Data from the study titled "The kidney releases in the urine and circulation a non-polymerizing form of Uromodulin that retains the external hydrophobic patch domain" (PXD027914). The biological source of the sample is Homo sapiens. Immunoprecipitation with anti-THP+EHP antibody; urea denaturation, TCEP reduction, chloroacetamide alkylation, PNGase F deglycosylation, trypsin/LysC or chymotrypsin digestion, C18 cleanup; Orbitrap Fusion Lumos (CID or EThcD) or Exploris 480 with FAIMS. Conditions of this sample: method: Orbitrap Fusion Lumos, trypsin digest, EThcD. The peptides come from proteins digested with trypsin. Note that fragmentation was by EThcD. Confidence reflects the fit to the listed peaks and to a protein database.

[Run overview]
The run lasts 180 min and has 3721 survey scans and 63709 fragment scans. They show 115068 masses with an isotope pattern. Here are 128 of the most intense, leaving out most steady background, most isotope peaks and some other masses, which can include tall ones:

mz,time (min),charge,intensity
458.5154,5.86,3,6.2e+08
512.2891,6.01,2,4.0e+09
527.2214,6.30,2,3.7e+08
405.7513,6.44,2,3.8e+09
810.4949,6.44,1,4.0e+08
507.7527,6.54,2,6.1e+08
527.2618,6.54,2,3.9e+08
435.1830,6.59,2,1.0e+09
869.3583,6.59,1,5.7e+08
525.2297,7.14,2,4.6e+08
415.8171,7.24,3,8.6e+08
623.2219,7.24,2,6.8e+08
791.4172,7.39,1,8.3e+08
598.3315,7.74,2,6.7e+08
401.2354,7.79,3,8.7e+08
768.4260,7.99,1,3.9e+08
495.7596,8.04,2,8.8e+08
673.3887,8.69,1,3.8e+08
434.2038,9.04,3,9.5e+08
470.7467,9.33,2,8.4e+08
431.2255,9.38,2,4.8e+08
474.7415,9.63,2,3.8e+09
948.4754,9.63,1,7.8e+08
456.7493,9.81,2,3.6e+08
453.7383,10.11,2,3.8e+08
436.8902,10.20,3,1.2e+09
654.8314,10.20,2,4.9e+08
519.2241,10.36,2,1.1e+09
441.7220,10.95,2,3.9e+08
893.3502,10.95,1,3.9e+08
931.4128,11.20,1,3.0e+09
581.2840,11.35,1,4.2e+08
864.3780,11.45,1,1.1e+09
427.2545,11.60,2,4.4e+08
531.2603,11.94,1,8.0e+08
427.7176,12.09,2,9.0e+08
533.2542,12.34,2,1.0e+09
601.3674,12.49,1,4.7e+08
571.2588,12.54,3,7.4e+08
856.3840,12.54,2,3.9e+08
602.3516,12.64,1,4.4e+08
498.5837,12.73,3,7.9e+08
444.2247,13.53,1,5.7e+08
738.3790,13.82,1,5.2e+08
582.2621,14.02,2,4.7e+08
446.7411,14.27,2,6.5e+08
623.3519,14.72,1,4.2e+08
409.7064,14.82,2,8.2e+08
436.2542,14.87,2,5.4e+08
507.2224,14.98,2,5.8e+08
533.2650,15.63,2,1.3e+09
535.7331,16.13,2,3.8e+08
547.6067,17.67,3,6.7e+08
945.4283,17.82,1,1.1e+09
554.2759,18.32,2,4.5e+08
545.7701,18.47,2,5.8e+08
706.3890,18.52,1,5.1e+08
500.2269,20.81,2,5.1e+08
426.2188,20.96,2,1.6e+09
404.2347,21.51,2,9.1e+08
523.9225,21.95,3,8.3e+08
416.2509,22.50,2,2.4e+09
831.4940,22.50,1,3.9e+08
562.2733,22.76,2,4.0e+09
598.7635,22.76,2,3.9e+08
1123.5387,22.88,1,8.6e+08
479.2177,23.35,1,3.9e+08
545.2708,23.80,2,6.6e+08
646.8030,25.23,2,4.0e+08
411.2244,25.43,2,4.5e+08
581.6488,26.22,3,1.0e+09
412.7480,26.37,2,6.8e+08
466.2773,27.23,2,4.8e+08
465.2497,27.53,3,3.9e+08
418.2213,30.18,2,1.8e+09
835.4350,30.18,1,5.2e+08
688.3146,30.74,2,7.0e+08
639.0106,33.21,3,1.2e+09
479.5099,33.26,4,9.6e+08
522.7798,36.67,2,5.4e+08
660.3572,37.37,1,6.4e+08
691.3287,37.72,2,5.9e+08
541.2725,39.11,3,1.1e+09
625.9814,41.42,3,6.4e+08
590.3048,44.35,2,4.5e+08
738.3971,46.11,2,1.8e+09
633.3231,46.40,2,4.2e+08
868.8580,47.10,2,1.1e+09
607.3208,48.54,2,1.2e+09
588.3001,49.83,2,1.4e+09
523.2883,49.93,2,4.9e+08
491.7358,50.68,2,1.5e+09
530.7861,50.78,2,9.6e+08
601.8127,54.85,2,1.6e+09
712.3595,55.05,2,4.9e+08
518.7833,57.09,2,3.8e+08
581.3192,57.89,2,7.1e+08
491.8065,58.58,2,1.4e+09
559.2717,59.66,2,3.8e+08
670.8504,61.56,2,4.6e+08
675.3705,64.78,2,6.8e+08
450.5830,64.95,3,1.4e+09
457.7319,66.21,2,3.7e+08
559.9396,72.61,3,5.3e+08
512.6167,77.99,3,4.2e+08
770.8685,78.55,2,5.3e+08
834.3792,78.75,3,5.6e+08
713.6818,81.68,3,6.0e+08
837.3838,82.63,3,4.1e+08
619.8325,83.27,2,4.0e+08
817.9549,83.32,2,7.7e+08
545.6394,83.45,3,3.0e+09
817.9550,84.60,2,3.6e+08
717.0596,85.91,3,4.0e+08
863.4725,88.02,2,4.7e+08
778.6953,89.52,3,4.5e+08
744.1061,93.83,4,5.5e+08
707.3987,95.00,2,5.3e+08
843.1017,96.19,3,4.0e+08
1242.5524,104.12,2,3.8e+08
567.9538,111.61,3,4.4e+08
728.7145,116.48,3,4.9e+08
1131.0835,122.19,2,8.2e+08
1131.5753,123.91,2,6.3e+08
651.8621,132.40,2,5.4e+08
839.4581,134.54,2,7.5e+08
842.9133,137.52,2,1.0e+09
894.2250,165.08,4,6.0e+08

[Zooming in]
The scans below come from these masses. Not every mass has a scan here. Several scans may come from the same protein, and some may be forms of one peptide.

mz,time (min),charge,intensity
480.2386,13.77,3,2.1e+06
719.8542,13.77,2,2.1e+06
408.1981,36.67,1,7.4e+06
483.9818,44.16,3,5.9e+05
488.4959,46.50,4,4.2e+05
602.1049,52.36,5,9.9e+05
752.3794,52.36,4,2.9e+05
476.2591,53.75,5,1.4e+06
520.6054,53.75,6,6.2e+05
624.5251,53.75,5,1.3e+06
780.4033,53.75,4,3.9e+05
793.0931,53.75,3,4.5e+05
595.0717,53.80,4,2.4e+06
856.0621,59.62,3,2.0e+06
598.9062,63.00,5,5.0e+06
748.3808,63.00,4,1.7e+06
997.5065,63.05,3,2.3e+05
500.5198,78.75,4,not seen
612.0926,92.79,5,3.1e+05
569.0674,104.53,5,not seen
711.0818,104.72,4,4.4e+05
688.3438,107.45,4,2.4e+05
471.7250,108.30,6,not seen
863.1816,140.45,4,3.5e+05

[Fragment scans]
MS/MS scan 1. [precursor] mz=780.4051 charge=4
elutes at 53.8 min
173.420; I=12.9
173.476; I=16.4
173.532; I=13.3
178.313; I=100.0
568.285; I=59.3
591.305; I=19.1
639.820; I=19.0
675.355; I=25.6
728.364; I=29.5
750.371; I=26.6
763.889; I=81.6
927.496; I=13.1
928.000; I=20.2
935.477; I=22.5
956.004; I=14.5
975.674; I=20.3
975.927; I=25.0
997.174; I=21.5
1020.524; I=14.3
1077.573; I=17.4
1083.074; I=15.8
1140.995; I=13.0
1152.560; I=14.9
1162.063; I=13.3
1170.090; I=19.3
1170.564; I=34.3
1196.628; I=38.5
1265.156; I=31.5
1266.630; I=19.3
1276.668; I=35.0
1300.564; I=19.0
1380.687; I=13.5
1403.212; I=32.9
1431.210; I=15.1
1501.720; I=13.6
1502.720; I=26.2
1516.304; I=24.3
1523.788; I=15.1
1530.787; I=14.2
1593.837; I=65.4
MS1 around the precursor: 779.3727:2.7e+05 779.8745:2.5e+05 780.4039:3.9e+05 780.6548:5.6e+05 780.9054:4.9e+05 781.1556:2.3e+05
Ion assignments:
  568.285 c5
  591.305 z5
  728.364 z6
  763.889 z14++
  927.496 z17++
  928.000 z17++ M+1
  935.477 z25+++
  956.004 z18++
  997.174 c27+++
  1020.524 z19++
  1196.628 c22++
  1265.156 c23++
  1266.630 c11
  1276.668 z23++
  1380.687 c25++
  1431.210 c26++
  1593.837 c14
Proposed peptide: ALNDHHVYLEGTLLKPNMVTAGHAC[Carbamidomethyl]TKK (90%)
Source protein: Fructose-bisphosphate aldolase B (ALDOB, P05062)

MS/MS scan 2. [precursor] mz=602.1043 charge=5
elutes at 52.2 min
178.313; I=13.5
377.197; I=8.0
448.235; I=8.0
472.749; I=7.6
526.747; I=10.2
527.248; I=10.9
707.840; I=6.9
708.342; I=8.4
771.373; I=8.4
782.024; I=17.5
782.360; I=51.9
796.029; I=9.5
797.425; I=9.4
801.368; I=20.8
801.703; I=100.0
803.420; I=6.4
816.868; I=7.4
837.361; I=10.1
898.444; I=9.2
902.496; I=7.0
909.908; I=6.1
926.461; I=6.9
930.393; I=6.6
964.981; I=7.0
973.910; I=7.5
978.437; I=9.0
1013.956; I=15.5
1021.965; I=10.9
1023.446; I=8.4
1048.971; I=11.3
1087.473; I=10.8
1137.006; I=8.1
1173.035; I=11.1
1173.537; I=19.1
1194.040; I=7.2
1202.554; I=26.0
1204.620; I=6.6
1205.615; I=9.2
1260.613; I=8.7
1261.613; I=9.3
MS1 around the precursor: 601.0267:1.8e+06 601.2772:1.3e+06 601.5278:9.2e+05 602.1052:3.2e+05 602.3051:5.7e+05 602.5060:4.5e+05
Ion assignments:
  707.840 z13++
  708.342 z13++ M+1
  797.425 c14++
  803.420 c22+++
  926.461 y9-H2O
  1204.620 c22++
Proposed peptide: ALNDHHVYLEGTLLKPNM[Oxidation]VTAGHAC[Carbamidomethyl]TK (60%); something unlisted (40%)
Source protein: Fructose-bisphosphate aldolase B (ALDOB, P05062), if the peptide is right

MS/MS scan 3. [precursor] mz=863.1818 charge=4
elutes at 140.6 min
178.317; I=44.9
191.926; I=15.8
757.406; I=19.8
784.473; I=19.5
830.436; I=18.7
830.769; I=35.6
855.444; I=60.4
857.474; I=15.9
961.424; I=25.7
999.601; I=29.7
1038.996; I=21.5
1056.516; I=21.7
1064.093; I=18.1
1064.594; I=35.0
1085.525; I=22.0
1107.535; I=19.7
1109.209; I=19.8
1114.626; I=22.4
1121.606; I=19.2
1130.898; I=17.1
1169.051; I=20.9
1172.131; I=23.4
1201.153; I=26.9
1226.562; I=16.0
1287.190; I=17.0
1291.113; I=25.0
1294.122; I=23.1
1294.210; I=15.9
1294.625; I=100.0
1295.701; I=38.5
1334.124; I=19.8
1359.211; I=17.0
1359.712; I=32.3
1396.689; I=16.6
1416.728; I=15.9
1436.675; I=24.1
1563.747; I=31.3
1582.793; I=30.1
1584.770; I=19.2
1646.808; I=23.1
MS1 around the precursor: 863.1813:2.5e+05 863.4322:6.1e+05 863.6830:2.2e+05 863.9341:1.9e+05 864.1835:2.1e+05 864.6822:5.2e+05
Ion assignments:
  784.473 c8
  830.436 b23+++
  830.769 b23+++ M+1
  961.424 y8
  999.601 c10
  1064.093 c20++
  1064.594 c20++ M+1
  1107.535 z30+++
  1114.626 c11
  1121.606 c21++
  1169.051 z20++
  1172.131 c22++
  1226.562 z21++
  1334.124 z23++
  1359.211 c25++
  1359.712 c25++ M+1
  1416.728 c26++
  1646.808 c30++
Proposed peptide: LVPGPVFGSKDNFHGLAIFLDTYPNDETTER (90%)
Source protein: Vesicular integral-membrane protein VIP36 (LMAN2, Q12907)

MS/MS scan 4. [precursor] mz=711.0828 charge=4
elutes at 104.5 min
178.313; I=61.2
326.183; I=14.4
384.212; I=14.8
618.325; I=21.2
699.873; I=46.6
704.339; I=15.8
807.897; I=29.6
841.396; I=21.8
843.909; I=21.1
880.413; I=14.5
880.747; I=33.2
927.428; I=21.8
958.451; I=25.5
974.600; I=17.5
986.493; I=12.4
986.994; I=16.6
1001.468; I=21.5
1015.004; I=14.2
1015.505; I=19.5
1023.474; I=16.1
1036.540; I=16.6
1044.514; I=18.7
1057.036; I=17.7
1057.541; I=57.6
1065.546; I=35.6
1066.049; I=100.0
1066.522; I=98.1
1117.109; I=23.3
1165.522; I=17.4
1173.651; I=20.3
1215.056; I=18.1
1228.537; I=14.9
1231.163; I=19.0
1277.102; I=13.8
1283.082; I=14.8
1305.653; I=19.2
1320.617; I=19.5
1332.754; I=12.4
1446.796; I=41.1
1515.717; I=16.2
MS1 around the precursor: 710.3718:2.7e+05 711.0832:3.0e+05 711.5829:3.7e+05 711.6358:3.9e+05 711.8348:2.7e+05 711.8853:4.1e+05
Ion assignments:
  704.339 c6
  807.897 c13++
  841.396 c7
  880.413 z20+++
  880.747 z20+++ M+1
  927.428 z7
  958.451 c15++
  1001.468 z15++
  1228.537 z9
  1283.082 c20++
Proposed peptide: EGSIWNHQPC[Carbamidomethyl]FLKDWEM[Oxidation]HVHFK (90%)
Source protein: Vesicular integral-membrane protein VIP36 (LMAN2, Q12907)

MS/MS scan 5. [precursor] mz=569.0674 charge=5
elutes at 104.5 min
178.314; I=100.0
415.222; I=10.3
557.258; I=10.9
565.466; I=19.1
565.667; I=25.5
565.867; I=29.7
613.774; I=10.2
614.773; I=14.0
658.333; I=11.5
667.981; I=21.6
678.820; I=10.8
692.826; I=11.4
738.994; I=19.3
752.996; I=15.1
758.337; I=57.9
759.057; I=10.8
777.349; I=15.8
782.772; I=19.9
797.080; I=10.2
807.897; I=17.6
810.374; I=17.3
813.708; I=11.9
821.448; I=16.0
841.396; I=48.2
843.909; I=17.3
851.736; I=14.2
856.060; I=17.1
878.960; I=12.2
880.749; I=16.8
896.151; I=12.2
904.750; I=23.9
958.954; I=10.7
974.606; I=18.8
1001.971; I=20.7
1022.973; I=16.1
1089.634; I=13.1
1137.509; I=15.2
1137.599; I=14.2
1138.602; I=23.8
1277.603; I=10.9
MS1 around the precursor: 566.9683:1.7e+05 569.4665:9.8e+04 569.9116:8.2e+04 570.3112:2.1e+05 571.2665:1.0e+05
Ion assignments:
  415.222 z3
  557.258 z8++
  565.466 prec-H2O^5
  565.667 prec-NH3^5
  565.867 prec-NH3^5 M+1
  613.774 c10++
  614.773 z9++
  667.981 z15+++
  678.820 z10++
  807.897 c13++
  813.708 z18+++
  841.396 c7
  1022.973 c16++
Proposed peptide: EGSIWNHQPC[Carbamidomethyl]FLKDWEM[Oxidation]HVHFK (90%)
Source protein: Vesicular integral-membrane protein VIP36 (LMAN2, Q12907)

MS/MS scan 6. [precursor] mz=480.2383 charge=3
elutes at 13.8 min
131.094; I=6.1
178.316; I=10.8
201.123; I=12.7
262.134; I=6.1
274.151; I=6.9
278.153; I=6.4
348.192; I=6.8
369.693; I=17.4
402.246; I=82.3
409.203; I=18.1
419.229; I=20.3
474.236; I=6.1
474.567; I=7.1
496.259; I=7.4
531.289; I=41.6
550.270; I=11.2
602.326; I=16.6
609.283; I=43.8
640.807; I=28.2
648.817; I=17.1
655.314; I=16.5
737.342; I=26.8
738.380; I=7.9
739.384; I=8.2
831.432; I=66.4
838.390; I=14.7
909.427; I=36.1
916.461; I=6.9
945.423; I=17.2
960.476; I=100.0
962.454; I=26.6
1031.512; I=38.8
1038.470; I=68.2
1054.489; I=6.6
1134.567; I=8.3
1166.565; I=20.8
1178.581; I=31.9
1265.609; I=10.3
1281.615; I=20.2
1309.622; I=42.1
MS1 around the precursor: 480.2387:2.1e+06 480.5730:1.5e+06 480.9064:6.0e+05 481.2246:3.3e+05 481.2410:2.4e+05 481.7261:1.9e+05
Ion assignments:
  131.094 z1
  262.134 z2
  274.151 c3
  278.153 y2
  402.246 c4
  409.203 z3
  474.236 prec-H2O+++
  474.567 prec-NH3+++
  496.259 y4
  531.289 c5
  602.326 c6
  609.283 z5
  640.807 z11++
  648.817 y11++
  655.314 c12++
  737.342 z6
  831.432 c8
  838.390 z7
  909.427 z8
  960.476 c9
  1031.512 c10
  1038.470 z9
  1054.489 y9
  1166.565 z10
  1178.581 c11
  1281.615 z11+H
  1309.622 c12
Proposed peptide: AANKEATQEAFMK (99%)
Source protein: Fructose-bisphosphate aldolase B (ALDOB, P05062)

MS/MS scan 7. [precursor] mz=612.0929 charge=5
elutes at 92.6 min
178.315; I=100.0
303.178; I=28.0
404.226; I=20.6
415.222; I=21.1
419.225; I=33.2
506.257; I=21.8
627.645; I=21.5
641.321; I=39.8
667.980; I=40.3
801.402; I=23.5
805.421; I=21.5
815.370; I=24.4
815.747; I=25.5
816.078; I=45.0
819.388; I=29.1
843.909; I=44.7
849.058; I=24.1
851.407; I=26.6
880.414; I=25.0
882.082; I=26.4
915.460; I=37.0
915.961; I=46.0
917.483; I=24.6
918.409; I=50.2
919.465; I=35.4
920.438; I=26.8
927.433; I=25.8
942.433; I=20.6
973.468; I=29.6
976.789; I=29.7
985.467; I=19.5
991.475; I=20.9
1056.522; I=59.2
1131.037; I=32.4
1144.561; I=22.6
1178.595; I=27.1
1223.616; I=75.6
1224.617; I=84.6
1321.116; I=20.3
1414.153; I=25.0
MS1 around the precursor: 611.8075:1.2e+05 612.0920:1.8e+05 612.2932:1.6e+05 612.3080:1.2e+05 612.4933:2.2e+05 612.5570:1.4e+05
Compared with scan 4, this peptide measures about 215.13 Da heavier. Shared peaks include that scan's z7 and z20+++. Moved by the same mass, divided by the ion's charge: that scan's c6 to 919.465 (c8 here), c7 to 1056.522 (c9 here), c13++ to 915.460 (c15++ here).
Ion assignments:
  415.222 z3
  419.225 c4
  506.257 c5
  641.321 c11++
  667.980 z15+++
  805.421 c7
  851.407 c14++
  880.414 z20+++
  915.460 c15++
  915.961 c15++ M+1
  919.465 c8
  927.433 z7
  942.433 z22+++
  1056.522 c9
Proposed peptide: SKEGSIWNHQPC[Carbamidomethyl]FLKDWEM[Oxidation]HVHFK (90%)
Source protein: Vesicular integral-membrane protein VIP36 (LMAN2, Q12907)

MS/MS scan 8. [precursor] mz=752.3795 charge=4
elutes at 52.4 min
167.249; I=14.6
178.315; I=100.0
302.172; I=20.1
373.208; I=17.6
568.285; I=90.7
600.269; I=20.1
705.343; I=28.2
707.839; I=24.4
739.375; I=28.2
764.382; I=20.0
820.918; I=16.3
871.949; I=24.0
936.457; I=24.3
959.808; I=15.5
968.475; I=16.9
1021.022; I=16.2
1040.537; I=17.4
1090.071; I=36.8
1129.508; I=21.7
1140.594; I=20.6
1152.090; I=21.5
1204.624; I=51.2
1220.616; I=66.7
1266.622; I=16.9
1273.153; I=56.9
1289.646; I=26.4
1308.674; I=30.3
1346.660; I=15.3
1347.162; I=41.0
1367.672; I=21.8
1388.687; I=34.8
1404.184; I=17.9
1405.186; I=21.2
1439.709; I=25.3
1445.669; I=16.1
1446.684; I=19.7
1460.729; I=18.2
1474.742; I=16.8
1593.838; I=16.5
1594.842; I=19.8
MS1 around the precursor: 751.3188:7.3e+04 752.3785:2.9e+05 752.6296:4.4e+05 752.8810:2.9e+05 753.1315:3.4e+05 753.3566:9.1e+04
Compared with scan 1, the neutral mass is about 112.10 Da lighter. The peaks in common include scan 1's c5, c11 and c14. Shifted by that mass, divided by the ion's charge: scan 1's c22++ to 1140.594 (c20++ here), c27+++ to 959.808 (c26+++ here), z14++ to 707.839 (z13++ here), z23++ to 1220.616 (z22++ here).
Ion assignments:
  568.285 c5
  600.269 z5
  705.343 c6
  707.839 z13++
  764.382 z14++
  820.918 z15++
  959.808 c26+++
  1021.022 z19++
  1040.537 c18++
  1090.071 c19++
  1140.594 c20++
  1152.090 z21++
  1204.624 c22++
  1220.616 z22++
  1266.622 c11
  1273.153 c23++
  1308.674 c24++
  1346.660 z24++
  1347.162 z24++ M+1
  1367.672 c12
  1388.687 c25++
  1593.838 c14
  1594.842 c14 M+1
Proposed peptide: ALNDHHVYLEGTLLKPNM[Oxidation]VTAGHAC[Carbamidomethyl]TK (99%)
Source protein: Fructose-bisphosphate aldolase B (ALDOB, P05062)

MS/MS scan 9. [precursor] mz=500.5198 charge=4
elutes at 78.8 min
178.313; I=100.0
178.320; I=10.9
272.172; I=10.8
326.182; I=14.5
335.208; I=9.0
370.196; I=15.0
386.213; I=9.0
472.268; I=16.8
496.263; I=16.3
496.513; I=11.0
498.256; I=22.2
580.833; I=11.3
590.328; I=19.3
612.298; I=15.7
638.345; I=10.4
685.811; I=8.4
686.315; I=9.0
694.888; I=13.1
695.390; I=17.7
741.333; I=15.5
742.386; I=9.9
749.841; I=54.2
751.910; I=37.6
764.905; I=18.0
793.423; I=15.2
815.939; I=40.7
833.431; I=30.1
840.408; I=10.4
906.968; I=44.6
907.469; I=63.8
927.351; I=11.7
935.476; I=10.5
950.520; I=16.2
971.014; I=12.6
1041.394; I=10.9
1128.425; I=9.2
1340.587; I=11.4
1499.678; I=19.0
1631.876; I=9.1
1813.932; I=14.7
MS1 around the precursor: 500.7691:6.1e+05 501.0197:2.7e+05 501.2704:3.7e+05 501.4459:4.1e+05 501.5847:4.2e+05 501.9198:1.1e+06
Ion assignments:
  272.172 y2
  335.208 c3
  370.196 z3
  386.213 y3
  472.268 c4
  496.263 prec-NH3++++
  496.513 prec-NH3++++ M+1
  498.256 z4
  580.833 c10++
  590.328 y10++
  612.298 z5
  638.345 c11++
  694.888 c12++
  695.390 c12++ M+1
  751.910 c13++
  764.905 z13++
  815.939 c14++
  833.431 z14++
  840.408 z7
  906.968 z15++
  907.469 z15++ M+1
  935.476 z16++
  950.520 c8
  1813.932 z15+H
Proposed peptide: LGFHEVHILPDINQNPR (99%)
Source protein: Solute carrier family 12 member 3 (SLC12A3, P55017)

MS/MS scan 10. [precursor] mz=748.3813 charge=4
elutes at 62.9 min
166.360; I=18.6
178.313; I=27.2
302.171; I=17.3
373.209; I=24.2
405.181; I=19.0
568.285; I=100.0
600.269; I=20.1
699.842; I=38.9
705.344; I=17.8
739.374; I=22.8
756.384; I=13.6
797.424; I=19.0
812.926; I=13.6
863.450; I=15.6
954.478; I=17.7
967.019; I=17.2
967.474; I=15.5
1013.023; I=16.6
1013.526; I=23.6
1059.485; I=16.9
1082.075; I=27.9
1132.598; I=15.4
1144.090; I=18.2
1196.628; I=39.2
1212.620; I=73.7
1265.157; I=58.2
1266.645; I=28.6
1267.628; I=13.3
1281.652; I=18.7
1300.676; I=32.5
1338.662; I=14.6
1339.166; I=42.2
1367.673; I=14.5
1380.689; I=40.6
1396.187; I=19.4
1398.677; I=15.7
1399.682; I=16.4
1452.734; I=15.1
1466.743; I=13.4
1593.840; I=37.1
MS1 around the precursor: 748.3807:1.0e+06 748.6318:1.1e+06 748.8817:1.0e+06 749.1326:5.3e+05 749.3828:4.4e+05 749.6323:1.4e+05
Compared with scan 8, the neutral mass is about 15.99 Da lighter. Recurring here: scan 8's c5, c6, c12, c14 and z5. Moved by the same mass, divided by the ion's charge: that scan's c19++ to 1082.075, c20++ to 1132.598, c22++ to 1196.628, c23++ to 1265.157, c24++ to 1300.676.
Ion assignments:
  568.285 c5
  600.269 z5
  699.842 z13++
  705.344 c6
  756.384 z14++
  797.424 c14++
  812.926 z15++
  863.450 z16++
  954.478 c26+++
  967.019 c17++
  967.474 c8
  1013.023 z19++
  1013.526 z19++ M+1
  1059.485 z10
  1082.075 c19++
  1132.598 c20++
  1144.090 z21++
  1196.628 c22++
  1212.620 z22++
  1265.157 c23++
  1300.676 c24++
  1338.662 z24++
  1339.166 z24++ M+1
  1367.673 c12
  1380.689 c25++
  1398.677 z13
  1399.682 z13+H
  1593.840 c14
Proposed peptide: ALNDHHVYLEGTLLKPNMVTAGHAC[Carbamidomethyl]TK (99%)
Source protein: Fructose-bisphosphate aldolase B (ALDOB, P05062)

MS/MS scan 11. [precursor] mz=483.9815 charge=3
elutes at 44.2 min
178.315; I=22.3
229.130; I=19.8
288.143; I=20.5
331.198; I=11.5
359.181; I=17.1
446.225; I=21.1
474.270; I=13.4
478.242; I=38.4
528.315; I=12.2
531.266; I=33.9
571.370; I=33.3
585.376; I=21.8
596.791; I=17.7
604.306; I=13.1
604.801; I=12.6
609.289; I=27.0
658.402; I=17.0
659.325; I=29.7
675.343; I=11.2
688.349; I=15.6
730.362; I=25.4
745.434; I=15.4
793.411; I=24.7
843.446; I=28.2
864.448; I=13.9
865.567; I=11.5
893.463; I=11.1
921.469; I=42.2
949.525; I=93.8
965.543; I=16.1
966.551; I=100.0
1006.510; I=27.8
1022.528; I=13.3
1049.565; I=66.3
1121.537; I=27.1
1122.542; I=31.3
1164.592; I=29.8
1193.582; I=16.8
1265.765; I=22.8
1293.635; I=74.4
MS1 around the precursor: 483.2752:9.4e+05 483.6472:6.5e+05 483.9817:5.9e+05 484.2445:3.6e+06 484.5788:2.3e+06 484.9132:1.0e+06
Ion assignments: no ion series assigned
Proposed peptide: unknown

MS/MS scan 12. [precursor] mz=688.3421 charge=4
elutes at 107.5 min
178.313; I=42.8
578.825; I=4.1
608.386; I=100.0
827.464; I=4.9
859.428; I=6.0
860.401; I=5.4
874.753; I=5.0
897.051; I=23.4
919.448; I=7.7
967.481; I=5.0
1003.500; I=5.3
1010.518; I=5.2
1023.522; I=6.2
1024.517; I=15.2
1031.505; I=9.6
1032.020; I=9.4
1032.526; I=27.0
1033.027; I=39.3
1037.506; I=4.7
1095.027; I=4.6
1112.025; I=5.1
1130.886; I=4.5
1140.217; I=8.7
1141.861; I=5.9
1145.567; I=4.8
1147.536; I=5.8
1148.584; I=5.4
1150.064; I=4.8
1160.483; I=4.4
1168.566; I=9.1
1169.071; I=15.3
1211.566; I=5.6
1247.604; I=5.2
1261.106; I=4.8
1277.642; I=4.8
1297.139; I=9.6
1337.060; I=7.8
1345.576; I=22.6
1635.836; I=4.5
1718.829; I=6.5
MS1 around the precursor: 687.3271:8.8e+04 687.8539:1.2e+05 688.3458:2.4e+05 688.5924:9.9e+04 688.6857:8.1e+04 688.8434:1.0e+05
Ion assignments:
  859.428 b22+++
  1031.505 z9
  1037.506 z17++
  1095.027 z18++
  1112.025 c18++
  1168.566 c19++
  1169.071 c19++ M+1
  1247.604 c21++
  1277.642 c11
  1297.139 c22++
Proposed peptide: LTVMTDLEDKNEWKNC[Carbamidomethyl]IDITGVR (90%)
Source protein: Vesicular integral-membrane protein VIP36 (LMAN2, Q12907)

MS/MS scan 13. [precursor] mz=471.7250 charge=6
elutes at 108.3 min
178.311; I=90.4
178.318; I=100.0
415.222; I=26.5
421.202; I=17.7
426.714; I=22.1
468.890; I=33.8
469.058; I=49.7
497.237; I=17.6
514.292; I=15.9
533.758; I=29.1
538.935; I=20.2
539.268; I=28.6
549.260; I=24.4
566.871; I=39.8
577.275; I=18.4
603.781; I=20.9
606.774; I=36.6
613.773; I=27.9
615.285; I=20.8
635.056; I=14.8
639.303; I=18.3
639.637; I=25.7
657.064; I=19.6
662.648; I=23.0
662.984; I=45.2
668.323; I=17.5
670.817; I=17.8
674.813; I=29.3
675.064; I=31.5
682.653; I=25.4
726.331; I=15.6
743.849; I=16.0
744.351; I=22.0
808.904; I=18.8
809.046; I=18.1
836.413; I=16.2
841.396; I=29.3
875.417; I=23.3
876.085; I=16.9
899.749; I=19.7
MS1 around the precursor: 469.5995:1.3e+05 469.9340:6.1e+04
Relative to scan 5, the neutral mass is about 15.99 Da lighter. The peaks in common include scan 5's c7, c10++ and z3. Moved by the same mass, divided by the ion's charge: scan 5's z8++ to 549.260, z9++ to 606.774, z10++ to 670.817, z15+++ to 662.648.
Ion assignments:
  415.222 z3
  421.202 c7++
  468.890 prec-NH3^6
  469.058 prec-NH3^6 M+1
  514.292 z4
  533.758 c9++
  538.935 c13+++
  539.268 c13+++ M+1
  549.260 z8++
  577.275 c14+++
  606.774 z9++
  613.773 c10++
  639.303 c15+++
  639.637 c15+++ M+1
  662.648 z15+++
  662.984 z15+++ M+1
  670.817 z10++
  726.331 b12-H2O++
  743.849 c12++
  744.351 c12++ M+1
  808.904 y12++
  841.396 c7
Proposed peptide: EGSIWNHQPC[Carbamidomethyl]FLKDWEMHVHFK (90%)
Source protein: Vesicular integral-membrane protein VIP36 (LMAN2, Q12907)

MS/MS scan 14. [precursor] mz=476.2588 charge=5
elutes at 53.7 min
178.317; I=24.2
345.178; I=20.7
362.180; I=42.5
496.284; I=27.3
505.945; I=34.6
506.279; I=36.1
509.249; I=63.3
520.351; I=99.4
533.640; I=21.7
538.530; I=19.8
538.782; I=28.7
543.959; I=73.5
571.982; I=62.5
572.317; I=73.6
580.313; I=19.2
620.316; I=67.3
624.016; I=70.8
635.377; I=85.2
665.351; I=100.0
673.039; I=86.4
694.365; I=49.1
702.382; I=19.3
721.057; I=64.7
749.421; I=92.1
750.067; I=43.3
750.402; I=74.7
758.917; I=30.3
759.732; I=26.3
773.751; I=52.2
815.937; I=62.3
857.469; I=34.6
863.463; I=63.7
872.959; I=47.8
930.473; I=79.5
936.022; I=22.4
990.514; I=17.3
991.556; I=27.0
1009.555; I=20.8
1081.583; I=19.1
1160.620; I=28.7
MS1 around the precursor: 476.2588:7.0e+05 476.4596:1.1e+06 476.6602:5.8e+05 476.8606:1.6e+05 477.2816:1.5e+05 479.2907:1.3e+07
Ion assignments:
  362.180 z4
  496.284 c8++
  505.945 z14+++
  506.279 z14+++ M+1
  509.249 z5
  520.351 c4
  533.640 c14+++
  543.959 z15+++
  571.982 c15+++
  572.317 c15+++ M+1
  620.316 z17+++
  624.016 c16+++
  635.377 c5
  665.351 z6
  673.039 c17+++
  694.365 z13++
  702.382 y13++
  721.057 c19+++
  749.421 c6
  750.067 c20+++
  750.402 c20+++ M+1
  857.469 c15++
  863.463 c7
  990.514 z9
  991.556 c8
Proposed peptide: LLIYDNNKRPSGIPDRFSGSK (99%)
Source protein: Immunoglobulin lambda variable 1-51 (IGLV1-51, P01701)

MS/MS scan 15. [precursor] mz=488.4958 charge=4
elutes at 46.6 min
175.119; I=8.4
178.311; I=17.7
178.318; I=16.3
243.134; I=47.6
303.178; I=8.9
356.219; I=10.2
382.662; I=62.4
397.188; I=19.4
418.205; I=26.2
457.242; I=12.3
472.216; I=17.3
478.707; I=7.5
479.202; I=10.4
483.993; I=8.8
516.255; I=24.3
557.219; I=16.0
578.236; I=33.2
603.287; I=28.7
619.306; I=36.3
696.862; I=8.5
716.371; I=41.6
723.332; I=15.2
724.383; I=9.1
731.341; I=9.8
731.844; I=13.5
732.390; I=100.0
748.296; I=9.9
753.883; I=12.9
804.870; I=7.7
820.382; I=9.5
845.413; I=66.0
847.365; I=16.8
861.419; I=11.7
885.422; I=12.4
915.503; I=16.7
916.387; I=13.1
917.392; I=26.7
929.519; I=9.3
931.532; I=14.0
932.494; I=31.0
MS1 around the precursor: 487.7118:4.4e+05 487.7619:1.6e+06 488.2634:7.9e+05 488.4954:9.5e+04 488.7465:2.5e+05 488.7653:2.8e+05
Ion assignments:
  483.993 prec-H2O++++
  696.862 c12++
  753.883 c13++
  804.870 z13++
  861.419 z14++
Proposed peptide: GRLTVM[Oxidation]TDLEDKNEWK (90%)
Source protein: Vesicular integral-membrane protein VIP36 (LMAN2, Q12907)

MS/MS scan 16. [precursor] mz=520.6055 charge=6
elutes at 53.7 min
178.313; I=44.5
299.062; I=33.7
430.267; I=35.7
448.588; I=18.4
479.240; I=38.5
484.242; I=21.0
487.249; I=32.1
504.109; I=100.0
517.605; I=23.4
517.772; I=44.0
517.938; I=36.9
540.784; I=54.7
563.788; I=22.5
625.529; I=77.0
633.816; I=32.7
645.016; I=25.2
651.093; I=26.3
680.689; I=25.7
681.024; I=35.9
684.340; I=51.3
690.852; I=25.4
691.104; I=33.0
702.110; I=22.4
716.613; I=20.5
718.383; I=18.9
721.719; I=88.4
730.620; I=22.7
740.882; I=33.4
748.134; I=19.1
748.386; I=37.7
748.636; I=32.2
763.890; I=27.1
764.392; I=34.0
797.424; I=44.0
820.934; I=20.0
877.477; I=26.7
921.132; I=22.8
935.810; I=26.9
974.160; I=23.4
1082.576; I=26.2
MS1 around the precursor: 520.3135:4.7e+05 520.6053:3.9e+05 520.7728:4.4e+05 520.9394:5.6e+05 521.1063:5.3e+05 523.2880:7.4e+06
Ion assignments:
  479.240 z9++
  484.242 c8++
  487.249 y9++
  517.605 prec-H2O^6
  517.772 prec-NH3^6
  517.938 prec-NH3^6 M+1
  540.784 c9++
  633.816 c11++
  645.016 c17+++
  680.689 z19+++
  681.024 z19+++ M+1
  684.340 c12++
  718.383 z20+++
  721.719 c19+++
  740.882 c13++
  763.890 z14++
  764.392 z14++ M+1
  797.424 c14++
Proposed peptide: ALNDHHVYLEGTLLKPNMVTAGHAC[Carbamidomethyl]TKK (90%)
Source protein: Fructose-bisphosphate aldolase B (ALDOB, P05062)

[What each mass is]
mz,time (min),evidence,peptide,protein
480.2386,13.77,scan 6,AANKEATQEAFMK,ALDOB
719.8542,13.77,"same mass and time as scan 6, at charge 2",AANKEATQEAFMK,ALDOB
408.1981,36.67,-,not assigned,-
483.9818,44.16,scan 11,not assigned,-
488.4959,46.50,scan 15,GRLTVM[Oxidation]TDLEDKNEWK,LMAN2
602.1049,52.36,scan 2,ALNDHHVYLEGTLLKPNM[Oxidation]VTAGHAC[Carbamidomethyl]TK (uncertain),"ALDOB, if the peptide is right"
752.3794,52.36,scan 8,ALNDHHVYLEGTLLKPNM[Oxidation]VTAGHAC[Carbamidomethyl]TK,ALDOB
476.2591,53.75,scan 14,LLIYDNNKRPSGIPDRFSGSK,IGLV1-51
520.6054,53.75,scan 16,ALNDHHVYLEGTLLKPNMVTAGHAC[Carbamidomethyl]TKK,ALDOB
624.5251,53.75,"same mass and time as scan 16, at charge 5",ALNDHHVYLEGTLLKPNMVTAGHAC[Carbamidomethyl]TKK,ALDOB
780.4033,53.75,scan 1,ALNDHHVYLEGTLLKPNMVTAGHAC[Carbamidomethyl]TKK,ALDOB
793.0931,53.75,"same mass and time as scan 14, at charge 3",LLIYDNNKRPSGIPDRFSGSK,IGLV1-51
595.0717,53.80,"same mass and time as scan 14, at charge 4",LLIYDNNKRPSGIPDRFSGSK,IGLV1-51
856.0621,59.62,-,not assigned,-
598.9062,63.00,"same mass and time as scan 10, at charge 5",ALNDHHVYLEGTLLKPNMVTAGHAC[Carbamidomethyl]TK,ALDOB
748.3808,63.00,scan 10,ALNDHHVYLEGTLLKPNMVTAGHAC[Carbamidomethyl]TK,ALDOB
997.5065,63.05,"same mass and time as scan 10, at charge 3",ALNDHHVYLEGTLLKPNMVTAGHAC[Carbamidomethyl]TK,ALDOB
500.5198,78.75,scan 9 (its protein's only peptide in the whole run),LGFHEVHILPDINQNPR,SLC12A3 (rests on one peptide)
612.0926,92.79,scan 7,SKEGSIWNHQPC[Carbamidomethyl]FLKDWEM[Oxidation]HVHFK,LMAN2
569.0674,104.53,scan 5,EGSIWNHQPC[Carbamidomethyl]FLKDWEM[Oxidation]HVHFK,LMAN2
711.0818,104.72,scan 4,EGSIWNHQPC[Carbamidomethyl]FLKDWEM[Oxidation]HVHFK,LMAN2
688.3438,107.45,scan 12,LTVMTDLEDKNEWKNC[Carbamidomethyl]IDITGVR,LMAN2
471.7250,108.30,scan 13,EGSIWNHQPC[Carbamidomethyl]FLKDWEMHVHFK,LMAN2
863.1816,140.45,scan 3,LVPGPVFGSKDNFHGLAIFLDTYPNDETTER,LMAN2

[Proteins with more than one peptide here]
- Scans 1, 6, 8, 10 and 16: 3 peptides of Fructose-bisphosphate aldolase B (ALDOB, P05062). These scans cover residues 216-243 and 318-330 of its 364 residues. Scan 2 may belong here too.
- Scans 3, 4, 5, 7, 12, 13 and 15: 5 peptides of Vesicular integral-membrane protein VIP36 (LMAN2, Q12907). These scans cover residues 96-119, 142-172 and 222-246 of its 356 residues.